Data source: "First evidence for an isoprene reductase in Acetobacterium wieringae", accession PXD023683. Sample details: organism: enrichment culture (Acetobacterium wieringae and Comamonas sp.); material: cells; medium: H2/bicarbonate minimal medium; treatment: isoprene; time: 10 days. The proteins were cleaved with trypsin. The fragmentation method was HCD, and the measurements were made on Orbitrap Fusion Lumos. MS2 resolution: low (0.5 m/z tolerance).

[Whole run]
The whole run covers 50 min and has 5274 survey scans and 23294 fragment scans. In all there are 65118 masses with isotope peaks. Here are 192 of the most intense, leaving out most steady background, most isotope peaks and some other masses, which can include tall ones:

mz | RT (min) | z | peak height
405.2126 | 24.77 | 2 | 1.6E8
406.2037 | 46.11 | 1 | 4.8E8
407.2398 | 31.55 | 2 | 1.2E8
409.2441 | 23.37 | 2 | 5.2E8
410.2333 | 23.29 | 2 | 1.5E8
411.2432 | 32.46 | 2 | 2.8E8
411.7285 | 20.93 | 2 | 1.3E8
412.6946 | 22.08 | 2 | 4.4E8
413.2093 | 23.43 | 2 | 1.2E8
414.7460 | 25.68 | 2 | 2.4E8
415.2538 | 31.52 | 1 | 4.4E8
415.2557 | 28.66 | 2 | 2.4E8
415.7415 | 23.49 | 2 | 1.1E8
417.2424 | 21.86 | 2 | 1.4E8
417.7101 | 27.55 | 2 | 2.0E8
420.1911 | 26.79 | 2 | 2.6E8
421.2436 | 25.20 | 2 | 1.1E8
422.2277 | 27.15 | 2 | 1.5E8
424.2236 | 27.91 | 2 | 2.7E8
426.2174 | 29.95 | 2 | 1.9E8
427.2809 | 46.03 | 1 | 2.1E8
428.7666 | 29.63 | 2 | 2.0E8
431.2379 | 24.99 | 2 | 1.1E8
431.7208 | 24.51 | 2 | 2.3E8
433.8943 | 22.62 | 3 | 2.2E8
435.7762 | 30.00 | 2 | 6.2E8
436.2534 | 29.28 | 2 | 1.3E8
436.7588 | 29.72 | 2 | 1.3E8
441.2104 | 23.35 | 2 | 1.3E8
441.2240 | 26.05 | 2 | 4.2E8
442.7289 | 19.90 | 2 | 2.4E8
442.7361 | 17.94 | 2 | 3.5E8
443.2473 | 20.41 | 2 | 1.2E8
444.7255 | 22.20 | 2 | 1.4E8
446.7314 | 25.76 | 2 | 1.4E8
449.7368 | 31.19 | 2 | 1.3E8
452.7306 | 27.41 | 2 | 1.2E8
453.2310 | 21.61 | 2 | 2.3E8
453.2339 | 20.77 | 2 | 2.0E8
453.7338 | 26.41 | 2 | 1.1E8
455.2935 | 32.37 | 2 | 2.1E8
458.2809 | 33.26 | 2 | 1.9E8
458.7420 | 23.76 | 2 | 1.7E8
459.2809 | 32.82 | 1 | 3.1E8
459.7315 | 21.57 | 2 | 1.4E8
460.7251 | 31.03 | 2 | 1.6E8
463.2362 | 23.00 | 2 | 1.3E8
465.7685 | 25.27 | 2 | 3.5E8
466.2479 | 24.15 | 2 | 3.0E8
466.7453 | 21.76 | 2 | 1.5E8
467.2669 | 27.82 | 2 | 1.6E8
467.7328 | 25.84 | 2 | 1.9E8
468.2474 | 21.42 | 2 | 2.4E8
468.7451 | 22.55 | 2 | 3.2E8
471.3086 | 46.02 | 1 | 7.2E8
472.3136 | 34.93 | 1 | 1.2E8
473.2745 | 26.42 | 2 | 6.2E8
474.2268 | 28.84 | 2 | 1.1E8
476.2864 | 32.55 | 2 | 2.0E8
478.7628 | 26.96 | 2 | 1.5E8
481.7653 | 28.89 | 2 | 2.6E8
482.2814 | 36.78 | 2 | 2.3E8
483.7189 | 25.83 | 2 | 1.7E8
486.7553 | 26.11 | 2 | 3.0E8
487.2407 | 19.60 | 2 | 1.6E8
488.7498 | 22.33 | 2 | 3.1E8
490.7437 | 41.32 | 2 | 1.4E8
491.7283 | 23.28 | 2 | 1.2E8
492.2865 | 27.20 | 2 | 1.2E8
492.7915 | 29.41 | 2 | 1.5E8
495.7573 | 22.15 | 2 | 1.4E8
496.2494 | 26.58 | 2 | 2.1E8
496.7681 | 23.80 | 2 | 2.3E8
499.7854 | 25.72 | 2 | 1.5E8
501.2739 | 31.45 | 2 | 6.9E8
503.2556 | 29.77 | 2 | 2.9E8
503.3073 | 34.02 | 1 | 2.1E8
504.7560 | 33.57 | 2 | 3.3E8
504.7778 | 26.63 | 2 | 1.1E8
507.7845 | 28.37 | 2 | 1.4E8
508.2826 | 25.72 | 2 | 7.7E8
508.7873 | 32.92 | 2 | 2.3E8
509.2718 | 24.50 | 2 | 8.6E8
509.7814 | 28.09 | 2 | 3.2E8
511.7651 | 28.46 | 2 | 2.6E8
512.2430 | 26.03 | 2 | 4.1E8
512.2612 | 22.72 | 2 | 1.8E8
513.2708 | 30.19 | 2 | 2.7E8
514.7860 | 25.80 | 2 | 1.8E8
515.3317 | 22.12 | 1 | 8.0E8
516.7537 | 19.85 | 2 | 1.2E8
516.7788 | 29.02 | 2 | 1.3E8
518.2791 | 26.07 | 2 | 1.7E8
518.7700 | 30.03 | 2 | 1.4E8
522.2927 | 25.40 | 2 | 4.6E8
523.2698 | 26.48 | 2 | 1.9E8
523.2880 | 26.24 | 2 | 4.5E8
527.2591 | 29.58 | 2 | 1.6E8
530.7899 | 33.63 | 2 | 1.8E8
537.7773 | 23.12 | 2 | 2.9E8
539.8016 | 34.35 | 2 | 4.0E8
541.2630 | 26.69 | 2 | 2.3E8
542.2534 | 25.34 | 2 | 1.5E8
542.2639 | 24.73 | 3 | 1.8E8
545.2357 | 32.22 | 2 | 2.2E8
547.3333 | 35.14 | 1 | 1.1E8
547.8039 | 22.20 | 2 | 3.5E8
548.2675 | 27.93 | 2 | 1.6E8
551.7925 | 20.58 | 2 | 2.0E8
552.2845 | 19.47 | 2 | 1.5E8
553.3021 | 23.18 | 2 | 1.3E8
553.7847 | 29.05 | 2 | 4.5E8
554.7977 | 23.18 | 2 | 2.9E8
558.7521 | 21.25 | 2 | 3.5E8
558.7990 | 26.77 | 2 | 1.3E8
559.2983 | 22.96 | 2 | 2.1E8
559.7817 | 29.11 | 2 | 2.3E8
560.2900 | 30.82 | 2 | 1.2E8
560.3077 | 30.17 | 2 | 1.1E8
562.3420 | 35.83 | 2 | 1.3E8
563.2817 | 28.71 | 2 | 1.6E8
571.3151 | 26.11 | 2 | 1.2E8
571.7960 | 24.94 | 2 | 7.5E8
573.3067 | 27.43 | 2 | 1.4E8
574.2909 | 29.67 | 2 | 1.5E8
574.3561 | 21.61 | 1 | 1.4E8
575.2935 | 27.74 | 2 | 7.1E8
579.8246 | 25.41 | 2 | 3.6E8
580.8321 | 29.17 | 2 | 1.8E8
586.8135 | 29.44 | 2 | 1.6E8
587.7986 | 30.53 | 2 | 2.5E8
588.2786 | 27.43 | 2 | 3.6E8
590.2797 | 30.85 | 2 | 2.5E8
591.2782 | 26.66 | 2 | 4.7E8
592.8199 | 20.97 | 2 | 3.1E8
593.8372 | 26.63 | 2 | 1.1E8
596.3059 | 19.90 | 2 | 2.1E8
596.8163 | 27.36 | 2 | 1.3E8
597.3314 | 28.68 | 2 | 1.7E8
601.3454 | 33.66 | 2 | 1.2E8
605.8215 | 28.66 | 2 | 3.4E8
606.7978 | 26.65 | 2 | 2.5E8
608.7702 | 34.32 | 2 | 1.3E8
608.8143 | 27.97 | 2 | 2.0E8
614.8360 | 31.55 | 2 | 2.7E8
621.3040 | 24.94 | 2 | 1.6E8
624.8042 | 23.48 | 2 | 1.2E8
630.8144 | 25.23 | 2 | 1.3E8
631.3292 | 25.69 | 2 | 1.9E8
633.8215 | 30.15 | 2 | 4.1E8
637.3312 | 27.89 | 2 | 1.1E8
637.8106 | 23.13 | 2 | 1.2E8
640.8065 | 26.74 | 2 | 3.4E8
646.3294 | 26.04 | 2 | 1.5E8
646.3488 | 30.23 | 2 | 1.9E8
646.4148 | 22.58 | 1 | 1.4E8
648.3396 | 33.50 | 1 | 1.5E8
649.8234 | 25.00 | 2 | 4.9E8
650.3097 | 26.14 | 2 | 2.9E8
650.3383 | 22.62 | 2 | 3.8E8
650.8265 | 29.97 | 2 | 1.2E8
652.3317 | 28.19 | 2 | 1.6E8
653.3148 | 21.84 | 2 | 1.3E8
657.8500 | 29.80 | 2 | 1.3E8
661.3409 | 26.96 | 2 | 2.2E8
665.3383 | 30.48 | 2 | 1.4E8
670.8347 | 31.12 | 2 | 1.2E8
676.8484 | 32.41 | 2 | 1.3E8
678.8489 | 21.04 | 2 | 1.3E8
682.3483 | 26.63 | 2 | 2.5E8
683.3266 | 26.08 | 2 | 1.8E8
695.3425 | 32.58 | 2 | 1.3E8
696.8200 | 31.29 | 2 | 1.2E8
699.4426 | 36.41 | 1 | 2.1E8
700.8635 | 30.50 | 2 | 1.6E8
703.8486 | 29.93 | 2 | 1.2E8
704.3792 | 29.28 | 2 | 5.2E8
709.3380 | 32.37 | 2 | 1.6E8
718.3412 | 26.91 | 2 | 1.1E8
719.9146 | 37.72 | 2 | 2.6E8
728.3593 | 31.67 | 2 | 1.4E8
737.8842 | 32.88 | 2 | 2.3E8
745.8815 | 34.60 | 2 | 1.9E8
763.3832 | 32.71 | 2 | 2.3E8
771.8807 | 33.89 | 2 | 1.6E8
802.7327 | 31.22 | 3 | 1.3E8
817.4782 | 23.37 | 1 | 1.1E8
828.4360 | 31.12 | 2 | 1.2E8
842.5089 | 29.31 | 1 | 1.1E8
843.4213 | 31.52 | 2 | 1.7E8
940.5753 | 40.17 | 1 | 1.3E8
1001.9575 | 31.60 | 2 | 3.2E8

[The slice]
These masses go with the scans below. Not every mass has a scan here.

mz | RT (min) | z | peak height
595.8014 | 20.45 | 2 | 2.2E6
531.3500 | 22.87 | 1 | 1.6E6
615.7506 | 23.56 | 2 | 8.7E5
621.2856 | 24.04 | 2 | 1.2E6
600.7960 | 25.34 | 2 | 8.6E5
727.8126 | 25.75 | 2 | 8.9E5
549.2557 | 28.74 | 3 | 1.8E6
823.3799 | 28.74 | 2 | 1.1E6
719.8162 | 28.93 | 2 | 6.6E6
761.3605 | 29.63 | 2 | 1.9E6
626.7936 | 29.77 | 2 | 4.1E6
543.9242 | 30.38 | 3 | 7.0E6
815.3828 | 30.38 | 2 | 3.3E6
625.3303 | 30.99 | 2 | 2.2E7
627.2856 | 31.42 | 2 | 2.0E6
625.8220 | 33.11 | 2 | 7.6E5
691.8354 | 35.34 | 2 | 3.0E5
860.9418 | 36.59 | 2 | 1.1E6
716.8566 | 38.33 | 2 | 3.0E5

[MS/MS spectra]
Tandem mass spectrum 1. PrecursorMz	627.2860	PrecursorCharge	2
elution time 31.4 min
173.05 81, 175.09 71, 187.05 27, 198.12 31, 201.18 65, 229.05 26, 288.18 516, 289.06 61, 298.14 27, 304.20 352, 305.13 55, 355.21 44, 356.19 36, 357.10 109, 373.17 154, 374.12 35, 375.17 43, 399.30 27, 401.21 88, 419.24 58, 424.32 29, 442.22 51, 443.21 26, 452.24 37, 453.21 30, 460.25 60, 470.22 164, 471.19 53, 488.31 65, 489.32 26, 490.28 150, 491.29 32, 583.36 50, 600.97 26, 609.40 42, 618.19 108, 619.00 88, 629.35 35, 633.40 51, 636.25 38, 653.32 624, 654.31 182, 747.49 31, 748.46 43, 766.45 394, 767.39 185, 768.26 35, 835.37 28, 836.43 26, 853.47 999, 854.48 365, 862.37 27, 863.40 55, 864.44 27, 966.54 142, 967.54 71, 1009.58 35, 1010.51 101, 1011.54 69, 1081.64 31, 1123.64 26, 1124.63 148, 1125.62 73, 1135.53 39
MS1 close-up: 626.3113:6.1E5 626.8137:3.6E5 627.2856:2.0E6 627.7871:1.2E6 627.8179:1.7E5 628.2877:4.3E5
Peptide: N[+0.9840]GDLSIYADER
Confidence in the match: 98%
Next best: none in contention
Annotation: 853.47 (y7), 653.32 (y5), 288.18 (b3), 766.45 (y6), 854.48 (y7 M+1), 304.20 (y2), 767.39 (y6 M+1), 654.31 (y5 M+1), 470.22 (b5-H2O), 373.17 (a4), 490.28 (y4), 966.54 (y8), 618.19 (p-H2O++), 401.21 (b4), 173.05 (b2), 967.54 (y8 M+1), 175.09 (y1), 488.31 (b5), 460.25 (a5), 419.24 (y3), 583.36 (b6-H2O), 748.46 (y6-H2O), 636.25 (y5-NH3), 491.29 (y4 M+1), 1081.64 (y9), 489.32 (b5 M+1)

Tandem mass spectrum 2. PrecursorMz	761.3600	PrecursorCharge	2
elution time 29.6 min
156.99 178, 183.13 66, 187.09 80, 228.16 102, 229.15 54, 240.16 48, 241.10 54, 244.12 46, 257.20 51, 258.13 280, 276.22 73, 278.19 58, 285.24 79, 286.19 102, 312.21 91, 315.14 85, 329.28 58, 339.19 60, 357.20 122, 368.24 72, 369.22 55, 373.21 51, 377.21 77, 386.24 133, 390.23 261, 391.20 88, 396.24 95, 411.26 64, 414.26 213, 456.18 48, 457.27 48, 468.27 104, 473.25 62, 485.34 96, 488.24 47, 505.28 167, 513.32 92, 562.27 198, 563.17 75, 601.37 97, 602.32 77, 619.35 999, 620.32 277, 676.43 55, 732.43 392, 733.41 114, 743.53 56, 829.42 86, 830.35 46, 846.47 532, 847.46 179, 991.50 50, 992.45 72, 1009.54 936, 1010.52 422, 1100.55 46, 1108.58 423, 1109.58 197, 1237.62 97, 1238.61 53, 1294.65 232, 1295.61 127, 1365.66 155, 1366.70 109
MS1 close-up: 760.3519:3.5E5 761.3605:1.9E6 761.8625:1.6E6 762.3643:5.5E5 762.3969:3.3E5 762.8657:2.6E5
Peptide: GVAGEVYNIGGN[+0.9840]NEK
Confidence in the match: 80%
Next best: GVAGEVYNIGGNN[+0.9840]EK (20%)
These differ only in where the modification sits.
Annotation under the best match: 619.35 (y6), 1009.54 (y9), 846.47 (y8), 1108.58 (y10), 1010.52 (y9 M+1), 732.43 (y7), 258.13 (y2-H2O), 620.32 (y6 M+1), 390.23 (y3), 1294.65 (y12), 414.26 (b5), 562.27 (y5), 1109.58 (y10 M+1), 847.46 (y8 M+1), 505.28 (y4), 1365.66 (y13), 386.24 (a5), 1295.61 (y12 M+1), 733.41 (y7 M+1), 1366.70 (y13 M+1), 228.16 (b3), 601.37 (y6-H2O), 1237.62 (y11), 485.34 (a6), 396.24 (b5-H2O), 513.32 (b6), 391.20 (y3 M+1), 829.42 (y8-NH3), 285.24 (b4), 563.17 (y5 M+1), 276.22 (y2), 992.45 (y9-NH3), 676.43 (b7), 1238.61 (y11 M+1), 373.21 (y3-NH3), 257.20 (a4), 991.50 (y9-H2O), 488.24 (y4-NH3), 830.35 (y8-NH3 M+1)

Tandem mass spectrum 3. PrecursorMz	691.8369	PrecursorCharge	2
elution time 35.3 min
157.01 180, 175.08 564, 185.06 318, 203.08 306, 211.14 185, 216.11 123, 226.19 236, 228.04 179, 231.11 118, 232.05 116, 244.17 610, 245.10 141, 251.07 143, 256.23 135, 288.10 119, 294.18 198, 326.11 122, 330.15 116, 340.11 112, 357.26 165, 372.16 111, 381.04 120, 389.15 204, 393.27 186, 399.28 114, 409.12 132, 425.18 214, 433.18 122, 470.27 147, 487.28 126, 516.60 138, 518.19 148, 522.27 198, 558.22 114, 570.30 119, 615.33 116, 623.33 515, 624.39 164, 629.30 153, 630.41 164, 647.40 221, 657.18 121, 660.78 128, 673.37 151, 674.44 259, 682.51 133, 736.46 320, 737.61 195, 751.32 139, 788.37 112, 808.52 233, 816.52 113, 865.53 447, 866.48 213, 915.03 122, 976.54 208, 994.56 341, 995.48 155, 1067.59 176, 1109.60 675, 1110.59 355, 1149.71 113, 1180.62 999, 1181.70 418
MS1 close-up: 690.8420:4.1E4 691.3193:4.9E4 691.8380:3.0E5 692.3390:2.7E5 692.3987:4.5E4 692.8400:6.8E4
Peptide: TTADEEITEVFK
Confidence in the match: 99%
Next best: none in contention
Annotation: 1180.62 (y10), 1109.60 (y9), 175.08 (a2), 623.33 (y5), 865.53 (y7), 1181.70 (y10 M+1), 1110.59 (y9 M+1), 994.56 (y8), 736.46 (y6), 185.06 (b2-H2O), 203.08 (b2), 647.40 (b6), 866.48 (y7 M+1), 976.54 (y8-H2O), 389.15 (b4), 294.18 (y2), 522.27 (y4), 737.61 (y6 M+1), 393.27 (y3), 624.39 (y5 M+1), 995.48 (y8 M+1), 629.30 (b6-H2O), 518.19 (b5), 256.23 (b3-H2O)

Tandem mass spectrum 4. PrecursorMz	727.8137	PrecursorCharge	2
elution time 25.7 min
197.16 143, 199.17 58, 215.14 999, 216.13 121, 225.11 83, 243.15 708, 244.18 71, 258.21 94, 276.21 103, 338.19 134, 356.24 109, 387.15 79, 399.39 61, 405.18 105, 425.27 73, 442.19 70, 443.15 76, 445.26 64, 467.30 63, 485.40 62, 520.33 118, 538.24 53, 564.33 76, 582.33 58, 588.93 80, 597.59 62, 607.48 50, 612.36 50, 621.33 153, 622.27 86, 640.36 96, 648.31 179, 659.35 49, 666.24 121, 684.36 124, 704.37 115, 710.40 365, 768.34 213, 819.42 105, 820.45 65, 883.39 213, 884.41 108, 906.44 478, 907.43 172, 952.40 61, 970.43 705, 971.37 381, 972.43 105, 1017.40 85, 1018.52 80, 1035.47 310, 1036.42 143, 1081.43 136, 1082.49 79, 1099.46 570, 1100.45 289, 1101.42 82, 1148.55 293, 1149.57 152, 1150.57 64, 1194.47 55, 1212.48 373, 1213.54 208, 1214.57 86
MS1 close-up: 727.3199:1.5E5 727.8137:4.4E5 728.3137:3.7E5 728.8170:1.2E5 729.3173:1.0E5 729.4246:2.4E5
Peptide: EILESDM[+15.9949]TDEEK
Confidence in the match: 99%
Next best: none in contention
Annotation: 215.14 (a2), 243.15 (b2), 970.43 (y8), 1099.46 (y9), 971.37 (y8 M+1), 1212.48 (y10), 1100.45 (y9 M+1), 883.39 (y7), 768.34 (y6), 1213.54 (y10 M+1), 621.33 (y5), 1081.43 (y9-H2O), 338.19 (b3-H2O), 520.33 (y4), 356.24 (b3), 884.41 (y7 M+1), 405.18 (y3), 276.21 (y2), 258.21 (y2-H2O), 225.11 (b2-H2O), 387.15 (y3-H2O), 442.19 (y7++), 467.30 (b4-H2O), 485.40 (b4), 952.40 (y8-H2O), 1194.47 (y10-H2O), 659.35 (a6)

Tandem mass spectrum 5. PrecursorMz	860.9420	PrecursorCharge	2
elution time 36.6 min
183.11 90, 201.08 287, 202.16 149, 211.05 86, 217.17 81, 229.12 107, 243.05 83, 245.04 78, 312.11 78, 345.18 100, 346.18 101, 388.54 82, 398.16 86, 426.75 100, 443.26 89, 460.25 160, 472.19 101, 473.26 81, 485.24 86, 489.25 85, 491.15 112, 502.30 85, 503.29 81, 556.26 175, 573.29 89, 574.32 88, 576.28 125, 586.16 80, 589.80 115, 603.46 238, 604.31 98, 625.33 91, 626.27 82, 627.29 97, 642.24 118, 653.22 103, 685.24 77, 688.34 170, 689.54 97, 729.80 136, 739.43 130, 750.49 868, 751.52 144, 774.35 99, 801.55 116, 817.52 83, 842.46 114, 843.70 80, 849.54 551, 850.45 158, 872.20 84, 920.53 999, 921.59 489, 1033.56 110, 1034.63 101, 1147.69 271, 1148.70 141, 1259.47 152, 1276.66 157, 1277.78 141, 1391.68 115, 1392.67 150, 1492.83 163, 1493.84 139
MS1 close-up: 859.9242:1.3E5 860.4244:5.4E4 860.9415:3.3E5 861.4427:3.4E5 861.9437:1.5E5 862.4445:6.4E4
Peptide: EVTDENIAVFTNQLK
Confidence in the match: 99%
Next best: none in contention
Annotation: 920.53 (y8), 750.49 (y6), 849.54 (y7), 921.59 (y8 M+1), 201.08 (a2), 1147.69 (y10), 603.46 (y5), 556.26 (b5-H2O), 688.34 (b6), 1492.83 (y13), 850.45 (y7 M+1), 1276.66 (y11), 751.52 (y6 M+1), 1277.78 (y11 M+1), 1148.70 (y10 M+1), 1493.84 (y13 M+1), 801.55 (b7), 1391.68 (y12), 1033.56 (y9), 229.12 (b2), 604.31 (y5 M+1), 574.32 (b5), 502.30 (y4), 312.11 (b3-H2O)

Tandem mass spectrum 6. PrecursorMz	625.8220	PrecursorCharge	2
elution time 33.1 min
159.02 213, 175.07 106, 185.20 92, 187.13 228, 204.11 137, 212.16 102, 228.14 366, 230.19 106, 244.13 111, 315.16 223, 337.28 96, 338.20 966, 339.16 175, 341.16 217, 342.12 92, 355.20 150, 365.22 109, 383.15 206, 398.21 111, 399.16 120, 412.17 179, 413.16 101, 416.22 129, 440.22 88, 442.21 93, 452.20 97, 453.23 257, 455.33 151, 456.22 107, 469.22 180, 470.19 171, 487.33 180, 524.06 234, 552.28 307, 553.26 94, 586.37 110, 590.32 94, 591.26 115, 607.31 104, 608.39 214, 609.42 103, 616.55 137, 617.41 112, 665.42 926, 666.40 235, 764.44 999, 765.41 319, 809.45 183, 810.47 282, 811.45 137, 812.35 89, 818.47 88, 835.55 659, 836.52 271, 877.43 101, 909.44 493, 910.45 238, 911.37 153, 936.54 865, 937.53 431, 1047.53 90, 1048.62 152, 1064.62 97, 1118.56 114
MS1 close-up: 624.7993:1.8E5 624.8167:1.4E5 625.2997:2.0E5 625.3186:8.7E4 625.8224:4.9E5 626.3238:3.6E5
Peptide: N[+0.9840]AQTAVLVDYR
Confidence in the match: 98%
Next best: none in contention
Annotation: 764.44 (y6), 338.20 (y2), 665.42 (y5), 936.54 (y8), 835.55 (y7), 937.53 (y8 M+1), 765.41 (y6 M+1), 552.28 (y4), 836.52 (y7 M+1), 453.23 (y3), 666.40 (y5 M+1), 187.13 (b2), 315.16 (b3), 159.02 (a2), 469.22 (b5-H2O), 487.33 (b5), 416.22 (b4), 399.16 (b4-NH3), 1118.56 (y10-NH3), 398.21 (b4-H2O), 586.37 (b6), 175.07 (y1), 1064.62 (y9), 553.26 (y4 M+1), 818.47 (y7-NH3)

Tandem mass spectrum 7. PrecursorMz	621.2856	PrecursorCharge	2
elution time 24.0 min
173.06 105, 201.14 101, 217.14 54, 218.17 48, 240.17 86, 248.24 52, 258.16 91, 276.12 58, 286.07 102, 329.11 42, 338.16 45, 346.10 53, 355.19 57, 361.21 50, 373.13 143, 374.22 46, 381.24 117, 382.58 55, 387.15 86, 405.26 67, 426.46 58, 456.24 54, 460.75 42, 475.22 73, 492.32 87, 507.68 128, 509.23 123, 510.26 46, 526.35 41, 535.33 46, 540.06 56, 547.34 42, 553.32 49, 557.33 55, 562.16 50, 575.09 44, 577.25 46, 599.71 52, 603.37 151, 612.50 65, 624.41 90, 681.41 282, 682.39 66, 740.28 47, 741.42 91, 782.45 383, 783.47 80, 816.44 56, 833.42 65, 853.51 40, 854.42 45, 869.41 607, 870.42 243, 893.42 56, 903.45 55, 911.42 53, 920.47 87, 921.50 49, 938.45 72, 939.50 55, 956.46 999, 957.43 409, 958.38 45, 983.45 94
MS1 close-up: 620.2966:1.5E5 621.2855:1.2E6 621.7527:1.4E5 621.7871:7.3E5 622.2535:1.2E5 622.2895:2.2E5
Peptide: GDISSTGDQYAK
Confidence in the match: 99%
Next best: none in contention
Annotation: 956.46 (y9), 869.41 (y8), 957.43 (y9 M+1), 782.45 (y7), 681.41 (y6), 870.42 (y8 M+1), 373.13 (b4), 509.23 (y4), 381.24 (y3), 173.06 (b2), 286.07 (b3), 201.14 (y2-NH3), 258.16 (a3), 624.41 (y5), 492.32 (y4-NH3), 783.47 (y7 M+1), 938.45 (y9-H2O), 682.39 (y6 M+1), 833.42 (a9), 355.19 (b4-H2O), 510.26 (y4 M+1), 374.22 (b4 M+1)

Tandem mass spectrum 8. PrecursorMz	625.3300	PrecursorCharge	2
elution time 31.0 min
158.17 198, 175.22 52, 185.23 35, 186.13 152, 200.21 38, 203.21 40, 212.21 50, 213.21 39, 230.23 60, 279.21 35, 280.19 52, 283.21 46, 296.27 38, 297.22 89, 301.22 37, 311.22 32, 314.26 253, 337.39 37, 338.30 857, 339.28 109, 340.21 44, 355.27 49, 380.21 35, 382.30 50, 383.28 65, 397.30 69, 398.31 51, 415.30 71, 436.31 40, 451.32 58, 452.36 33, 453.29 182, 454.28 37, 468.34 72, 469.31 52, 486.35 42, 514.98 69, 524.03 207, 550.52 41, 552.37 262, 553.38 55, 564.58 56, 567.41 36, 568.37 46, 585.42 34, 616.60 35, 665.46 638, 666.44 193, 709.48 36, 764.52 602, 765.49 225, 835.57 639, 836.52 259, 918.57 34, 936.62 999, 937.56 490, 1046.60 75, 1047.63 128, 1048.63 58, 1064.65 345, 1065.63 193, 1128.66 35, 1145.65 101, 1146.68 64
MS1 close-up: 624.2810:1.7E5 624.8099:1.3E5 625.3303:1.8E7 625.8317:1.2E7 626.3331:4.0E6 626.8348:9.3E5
Relative to scan 6, this peptide measures about 0.98 Da lighter. Recurring here: scan 6's y2, y3, y4, y5, y6, y7, y8 and y9.
Peptide: NAQTAVLVDYR
Confidence in the match: 99%
Next best: none in contention
Annotation: 936.62 (y8), 338.30 (y2), 835.57 (y7), 665.46 (y5), 764.52 (y6), 937.56 (y8 M+1), 1064.65 (y9), 552.37 (y4), 836.52 (y7 M+1), 314.26 (b3), 765.49 (y6 M+1), 524.03 (y9-H2O++), 158.17 (a2 or y1-NH3), 1065.63 (y9 M+1), 666.44 (y5 M+1), 453.29 (y3), 186.13 (b2), 1047.63 (y9-NH3 or a10), 297.22 (b3-NH3), 1046.60 (y9-H2O), 468.34 (b5-H2O), 415.30 (b4), 397.30 (b4-H2O), 553.38 (y4 M+1), 175.22 (y1), 486.35 (b5), 436.31 (y3-NH3), 296.27 (b3-H2O), 454.28 (y3 M+1), 567.41 (b6-H2O), 616.60 (p-H2O++), 585.42 (b6), 918.57 (y8-H2O)

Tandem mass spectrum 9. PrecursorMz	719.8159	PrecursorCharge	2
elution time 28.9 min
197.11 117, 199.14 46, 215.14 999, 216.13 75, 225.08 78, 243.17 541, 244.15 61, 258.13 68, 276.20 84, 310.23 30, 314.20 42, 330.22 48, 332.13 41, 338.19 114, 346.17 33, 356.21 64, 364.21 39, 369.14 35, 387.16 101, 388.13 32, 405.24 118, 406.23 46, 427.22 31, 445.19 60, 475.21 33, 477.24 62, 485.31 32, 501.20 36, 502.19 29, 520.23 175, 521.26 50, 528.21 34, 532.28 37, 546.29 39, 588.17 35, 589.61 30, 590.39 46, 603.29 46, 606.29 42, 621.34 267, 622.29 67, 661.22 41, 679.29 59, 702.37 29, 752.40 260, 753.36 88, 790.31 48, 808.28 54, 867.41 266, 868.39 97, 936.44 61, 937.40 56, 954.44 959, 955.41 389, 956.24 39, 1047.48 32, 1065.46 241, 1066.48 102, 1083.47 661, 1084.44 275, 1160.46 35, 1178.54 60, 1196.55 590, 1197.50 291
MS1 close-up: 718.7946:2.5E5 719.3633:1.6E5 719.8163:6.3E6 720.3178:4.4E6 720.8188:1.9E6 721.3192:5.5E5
Compared with scan 4, the neutral mass is about 16.00 Da lighter. Shared peaks include scan 4's b2, b3, b4, y2, y3, y4 and y5. Moved by the same mass: that scan's y6 to 752.40, y7 to 867.41, y8 to 954.44, y9 to 1083.47, y10 to 1196.55.
Peptide: EILESDMTDEEK
Confidence in the match: 99%
Next best: none in contention
Annotation: 215.14 (a2), 954.44 (y8), 1083.47 (y9), 1196.55 (y10), 243.17 (b2), 955.41 (y8 M+1), 1197.50 (y10 M+1), 1084.44 (y9 M+1), 621.34 (y5), 867.41 (y7), 752.40 (y6), 1065.46 (y9-H2O), 520.23 (y4), 405.24 (y3), 338.19 (b3-H2O), 387.16 (y3-H2O), 868.39 (y7 M+1), 753.36 (y6 M+1), 276.20 (y2), 225.08 (b2-H2O), 258.13 (y2-H2O), 622.29 (y5 M+1), 356.21 (b3), 936.44 (y8-H2O), 1178.54 (y10-H2O), 521.26 (y4 M+1), 406.23 (y3 M+1), 603.29 (y5-H2O), 485.31 (b4)

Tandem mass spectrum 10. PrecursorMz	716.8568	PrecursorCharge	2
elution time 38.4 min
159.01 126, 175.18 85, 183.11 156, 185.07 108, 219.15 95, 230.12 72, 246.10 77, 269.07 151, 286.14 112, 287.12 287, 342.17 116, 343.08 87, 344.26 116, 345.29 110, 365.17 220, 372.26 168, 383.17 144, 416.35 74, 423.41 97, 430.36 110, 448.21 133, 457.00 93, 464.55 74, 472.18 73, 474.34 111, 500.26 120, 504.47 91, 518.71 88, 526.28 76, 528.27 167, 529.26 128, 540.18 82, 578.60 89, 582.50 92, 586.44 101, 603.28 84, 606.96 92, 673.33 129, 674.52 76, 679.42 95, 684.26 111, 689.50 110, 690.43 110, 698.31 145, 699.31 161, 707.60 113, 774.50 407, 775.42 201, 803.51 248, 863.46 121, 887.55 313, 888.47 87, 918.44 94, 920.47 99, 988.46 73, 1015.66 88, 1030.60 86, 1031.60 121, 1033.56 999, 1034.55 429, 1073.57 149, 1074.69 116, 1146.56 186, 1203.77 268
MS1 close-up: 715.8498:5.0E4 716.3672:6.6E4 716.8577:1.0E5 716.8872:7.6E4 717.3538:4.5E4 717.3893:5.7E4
Peptide: TGAGIN[+0.9840]DLSEWIR
Confidence in the match: 99%
Next best: none in contention
Annotation: 1033.56 (y8), 1034.55 (y8 M+1), 287.12 (b4), 1203.77 (y10), 803.51 (y6), 1146.56 (y9), 372.26 (a5), 269.07 (b4-H2O), 673.33 (y5-NH3), 474.34 (y3), 690.43 (y5), 918.44 (y7), 175.18 (y1), 603.28 (y4), 230.12 (b3)

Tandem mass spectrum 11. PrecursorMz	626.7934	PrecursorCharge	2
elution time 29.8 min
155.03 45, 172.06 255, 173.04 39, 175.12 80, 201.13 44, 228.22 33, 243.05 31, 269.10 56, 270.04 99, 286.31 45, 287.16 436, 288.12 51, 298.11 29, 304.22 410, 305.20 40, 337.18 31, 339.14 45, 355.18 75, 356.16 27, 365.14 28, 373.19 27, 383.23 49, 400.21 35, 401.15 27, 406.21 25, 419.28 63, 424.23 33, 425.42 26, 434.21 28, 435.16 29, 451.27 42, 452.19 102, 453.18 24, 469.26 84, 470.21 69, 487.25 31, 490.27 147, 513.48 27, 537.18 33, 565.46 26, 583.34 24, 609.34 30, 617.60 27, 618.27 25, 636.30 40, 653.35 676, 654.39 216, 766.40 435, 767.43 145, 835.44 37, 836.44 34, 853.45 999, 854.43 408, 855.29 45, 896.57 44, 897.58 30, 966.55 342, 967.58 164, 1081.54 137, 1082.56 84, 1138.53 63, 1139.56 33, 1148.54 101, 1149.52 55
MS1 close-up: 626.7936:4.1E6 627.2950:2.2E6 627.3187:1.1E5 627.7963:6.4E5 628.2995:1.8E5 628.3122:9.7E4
Compared with scan 1, the neutral mass is about 0.99 Da lighter. The peaks in common include scan 1's y2, y3, y4, y5, y6, y7, y8 and y9.
Peptide: NGDLSIYADER
Confidence in the match: 99%
Next best: none in contention
Annotation: 853.45 (y7), 653.35 (y5), 287.16 (b3), 766.40 (y6), 304.22 (y2), 854.43 (y7 M+1), 966.55 (y8), 172.06 (b2), 654.39 (y5 M+1), 967.58 (y8 M+1), 490.27 (y4), 767.43 (y6 M+1), 1081.54 (y9), 270.04 (b3-NH3), 1082.56 (y9 M+1), 469.26 (b5-H2O), 175.12 (y1), 419.28 (y3), 1138.53 (y10), 269.10 (b3-H2O), 383.23 (b4-NH3), 155.03 (b2-NH3), 636.30 (y5-NH3), 835.44 (y7-H2O), 400.21 (b4), 1139.56 (y10 M+1), 487.25 (b5), 583.34 (b6-NH3)

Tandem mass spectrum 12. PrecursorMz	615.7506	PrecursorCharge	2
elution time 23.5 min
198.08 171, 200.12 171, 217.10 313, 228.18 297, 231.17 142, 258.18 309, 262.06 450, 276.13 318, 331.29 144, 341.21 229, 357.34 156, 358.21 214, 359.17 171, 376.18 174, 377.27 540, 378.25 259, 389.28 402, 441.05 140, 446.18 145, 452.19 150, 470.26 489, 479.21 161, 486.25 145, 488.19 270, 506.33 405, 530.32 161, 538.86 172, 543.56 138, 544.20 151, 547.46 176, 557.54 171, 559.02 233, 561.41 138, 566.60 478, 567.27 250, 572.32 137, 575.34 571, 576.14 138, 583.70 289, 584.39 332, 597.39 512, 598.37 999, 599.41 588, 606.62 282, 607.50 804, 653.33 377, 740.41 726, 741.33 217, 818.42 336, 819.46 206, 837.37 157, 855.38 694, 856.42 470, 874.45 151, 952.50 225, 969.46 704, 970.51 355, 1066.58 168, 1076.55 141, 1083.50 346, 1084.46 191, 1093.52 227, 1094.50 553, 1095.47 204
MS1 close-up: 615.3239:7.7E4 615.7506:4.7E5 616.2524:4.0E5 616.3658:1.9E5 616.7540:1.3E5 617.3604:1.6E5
Peptide: M[+15.9949]NNDSFETEK
Confidence in the match: 99%
Next best: none in contention
Annotation: 740.41 (y6), 969.46 (y8), 855.38 (y7), 377.27 (y3), 856.42 (y7 M+1), 262.06 (b2), 506.33 (y4), 653.33 (y5), 970.51 (y8 M+1), 1083.50 (y9), 276.13 (y2), 741.33 (y6 M+1), 358.21 (b3-H2O), 376.18 (b3), 837.37 (y7-H2O or b7-NH3)

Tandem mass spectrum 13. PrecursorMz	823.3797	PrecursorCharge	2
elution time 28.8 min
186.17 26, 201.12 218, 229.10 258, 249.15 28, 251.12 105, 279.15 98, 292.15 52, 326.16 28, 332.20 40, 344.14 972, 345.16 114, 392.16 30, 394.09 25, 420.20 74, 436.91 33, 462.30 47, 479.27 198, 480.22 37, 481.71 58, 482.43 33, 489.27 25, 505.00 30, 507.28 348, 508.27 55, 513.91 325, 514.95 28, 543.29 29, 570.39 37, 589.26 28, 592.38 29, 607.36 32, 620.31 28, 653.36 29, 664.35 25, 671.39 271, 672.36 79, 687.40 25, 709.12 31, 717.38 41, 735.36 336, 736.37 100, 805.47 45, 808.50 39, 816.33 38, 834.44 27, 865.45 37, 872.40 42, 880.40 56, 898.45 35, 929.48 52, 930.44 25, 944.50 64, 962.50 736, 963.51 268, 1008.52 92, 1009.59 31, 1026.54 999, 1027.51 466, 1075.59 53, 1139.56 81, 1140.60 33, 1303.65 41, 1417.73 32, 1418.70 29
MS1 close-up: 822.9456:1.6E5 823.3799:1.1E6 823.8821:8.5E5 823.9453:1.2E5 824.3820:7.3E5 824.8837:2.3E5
Peptide: DIDYIPGHPM[+15.9949]AGSEK
Confidence in the match: 99%
Next best: none in contention
Annotation: 1026.54 (y10), 344.14 (b3), 1027.51 (y10 M+1), 507.28 (b4), 735.36 (y7), 513.91 (y10++), 229.10 (b2), 201.12 (a2), 479.27 (a4), 736.37 (y7 M+1), 1008.52 (b9), 1139.56 (y11), 420.20 (y4), 508.27 (b4 M+1), 929.48 (y9), 872.40 (y8), 570.39 (y11++), 1140.60 (y11 M+1), 436.91 (y8++), 1417.73 (y13), 1009.59 (b9 M+1), 592.38 (a5), 1418.70 (y13 M+1), 326.16 (b3-H2O), 489.27 (b4-H2O), 930.44 (y9 M+1)

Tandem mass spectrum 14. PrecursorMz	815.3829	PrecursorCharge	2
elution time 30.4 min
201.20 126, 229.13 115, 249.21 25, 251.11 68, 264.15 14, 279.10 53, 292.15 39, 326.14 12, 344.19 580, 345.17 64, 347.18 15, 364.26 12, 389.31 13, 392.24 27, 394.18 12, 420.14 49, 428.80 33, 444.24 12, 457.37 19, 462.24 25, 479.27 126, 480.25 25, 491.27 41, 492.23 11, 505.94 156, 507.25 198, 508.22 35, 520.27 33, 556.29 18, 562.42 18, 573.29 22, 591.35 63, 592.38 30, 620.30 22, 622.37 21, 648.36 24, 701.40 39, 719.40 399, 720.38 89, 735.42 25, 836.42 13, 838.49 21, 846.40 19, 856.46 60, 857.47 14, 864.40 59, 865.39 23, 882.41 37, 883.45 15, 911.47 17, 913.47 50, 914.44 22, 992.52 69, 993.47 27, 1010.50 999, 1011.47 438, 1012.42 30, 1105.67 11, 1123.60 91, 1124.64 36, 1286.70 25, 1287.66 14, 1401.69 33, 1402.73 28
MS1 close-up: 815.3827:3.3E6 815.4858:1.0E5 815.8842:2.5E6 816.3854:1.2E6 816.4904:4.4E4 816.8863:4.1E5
Compared with scan 13, the neutral mass is about 15.99 Da lighter. Shared peaks include scan 13's b2, b3 and b4. Moved by the same mass, divided by the ion's charge: scan 13's y7 to 719.40, y8 to 856.46, y8++ to 428.80, y9 to 913.47, y10 to 1010.50.
Peptide: DIDYIPGHPMAGSEK
Confidence in the match: 99%
Next best: none in contention
Annotation: 1010.50 (y10), 344.19 (b3), 1011.47 (y10 M+1), 719.40 (y7), 507.25 (b4), 505.94 (y10++), 201.20 (a2), 479.27 (a4), 229.13 (b2), 1123.60 (y11), 720.38 (y7 M+1), 992.52 (y10-H2O), 856.46 (y8), 913.47 (y9), 491.27 (y5), 1124.64 (y11 M+1), 508.22 (b4 M+1), 428.80 (y8++), 1401.69 (y13), 1402.73 (y13 M+1), 1286.70 (y12), 620.30 (b5), 914.44 (y9 M+1), 622.37 (y6), 838.49 (y8-H2O), 911.47 (b8), 857.47 (y8 M+1), 1287.66 (y12 M+1), 326.14 (b3-H2O), 492.23 (y5 M+1)

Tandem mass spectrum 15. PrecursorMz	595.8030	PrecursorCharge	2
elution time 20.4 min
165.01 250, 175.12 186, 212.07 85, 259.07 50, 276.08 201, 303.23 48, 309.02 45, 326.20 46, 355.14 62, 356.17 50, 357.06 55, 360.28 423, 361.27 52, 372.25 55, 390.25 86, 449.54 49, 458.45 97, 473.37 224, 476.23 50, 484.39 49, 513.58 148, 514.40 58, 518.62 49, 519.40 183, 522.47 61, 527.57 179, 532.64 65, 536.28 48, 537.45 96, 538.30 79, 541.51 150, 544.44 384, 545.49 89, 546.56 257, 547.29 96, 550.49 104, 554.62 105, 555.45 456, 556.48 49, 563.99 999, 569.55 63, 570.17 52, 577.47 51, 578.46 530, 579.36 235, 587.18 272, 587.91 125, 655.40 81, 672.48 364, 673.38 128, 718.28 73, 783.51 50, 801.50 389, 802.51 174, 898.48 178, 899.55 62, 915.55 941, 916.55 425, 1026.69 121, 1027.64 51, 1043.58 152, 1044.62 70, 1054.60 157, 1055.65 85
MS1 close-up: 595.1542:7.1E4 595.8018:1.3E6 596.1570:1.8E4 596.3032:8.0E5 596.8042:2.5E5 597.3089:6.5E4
Peptide: M[+15.9949]QNEQAIGKR
Confidence in the match: 99%
Next best: none in contention
Annotation: 915.55 (y8), 916.55 (y8 M+1), 360.28 (y3), 801.50 (y7), 544.44 (y5), 672.48 (y6), 473.37 (y4), 276.08 (b2), 175.12 (y1), 898.48 (y8-NH3), 802.51 (y7 M+1), 1043.58 (y9), 673.38 (y6 M+1), 458.45 (y8++), 545.49 (y5 M+1), 390.25 (b3), 655.40 (y6-NH3), 718.28 (b6), 1044.62 (y9 M+1), 899.55 (y8-NH3 M+1), 522.47 (y9++), 372.25 (b3-H2O), 361.27 (y3 M+1), 259.07 (b2-NH3), 783.51 (y7-H2O), 303.23 (y2)

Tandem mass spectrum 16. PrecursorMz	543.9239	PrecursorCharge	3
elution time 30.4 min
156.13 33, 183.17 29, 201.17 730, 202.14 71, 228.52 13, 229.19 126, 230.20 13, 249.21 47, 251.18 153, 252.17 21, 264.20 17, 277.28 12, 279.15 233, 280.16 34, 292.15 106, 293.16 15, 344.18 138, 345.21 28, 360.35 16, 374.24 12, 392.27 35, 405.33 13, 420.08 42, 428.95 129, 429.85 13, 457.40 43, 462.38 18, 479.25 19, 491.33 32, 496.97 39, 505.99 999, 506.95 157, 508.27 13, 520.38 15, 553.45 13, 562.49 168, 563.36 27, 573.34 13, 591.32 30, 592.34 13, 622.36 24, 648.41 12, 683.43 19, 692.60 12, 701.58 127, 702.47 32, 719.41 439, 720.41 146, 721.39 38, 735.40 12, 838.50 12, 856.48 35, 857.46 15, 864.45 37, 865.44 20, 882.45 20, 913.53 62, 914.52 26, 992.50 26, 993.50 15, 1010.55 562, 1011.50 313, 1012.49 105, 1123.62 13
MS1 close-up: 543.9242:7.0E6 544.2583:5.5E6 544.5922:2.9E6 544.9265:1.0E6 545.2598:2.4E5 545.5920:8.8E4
Same neutral mass as scan 14, at another charge and at about the same time. Shared peaks include scan 14's y6, y7, y8, y8++, y9, y10, y10++ and y11.
Peptide: DIDYIPGHPMAGSEK
Confidence in the match: 99%
Next best: none in contention
Annotation: 505.99 (y10++), 201.17 (a2), 1010.55 (y10), 719.41 (y7), 1011.50 (y10 M+1), 562.49 (y11++), 720.41 (y7 M+1), 344.18 (b3), 428.95 (y8++), 701.58 (y13++), 229.19 (b2), 913.53 (y9), 457.40 (y9++), 496.97 (y10-H2O++), 856.48 (y8), 491.33 (y5), 914.52 (y9 M+1), 992.50 (y10-H2O), 622.36 (y6), 993.50 (y10-H2O M+1), 857.46 (y8 M+1), 1123.62 (y11)

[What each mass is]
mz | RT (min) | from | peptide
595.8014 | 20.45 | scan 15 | M[+15.9949]QNEQAIGKR
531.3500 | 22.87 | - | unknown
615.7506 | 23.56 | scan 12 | M[+15.9949]NNDSFETEK
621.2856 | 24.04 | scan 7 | GDISSTGDQYAK
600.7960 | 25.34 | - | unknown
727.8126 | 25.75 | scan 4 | EILESDM[+15.9949]TDEEK
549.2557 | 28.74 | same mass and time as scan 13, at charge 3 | DIDYIPGHPM[+15.9949]AGSEK
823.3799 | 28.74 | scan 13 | DIDYIPGHPM[+15.9949]AGSEK
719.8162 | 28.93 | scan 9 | EILESDMTDEEK
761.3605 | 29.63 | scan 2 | GVAGEVYNIGGN[+0.9840]NEK (site uncertain)
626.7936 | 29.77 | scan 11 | NGDLSIYADER
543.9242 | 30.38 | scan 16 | DIDYIPGHPMAGSEK
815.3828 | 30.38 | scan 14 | DIDYIPGHPMAGSEK
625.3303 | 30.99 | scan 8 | NAQTAVLVDYR
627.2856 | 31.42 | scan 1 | N[+0.9840]GDLSIYADER
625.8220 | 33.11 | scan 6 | N[+0.9840]AQTAVLVDYR
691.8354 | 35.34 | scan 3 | TTADEEITEVFK
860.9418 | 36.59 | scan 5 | EVTDENIAVFTNQLK
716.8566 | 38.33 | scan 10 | TGAGIN[+0.9840]DLSEWIR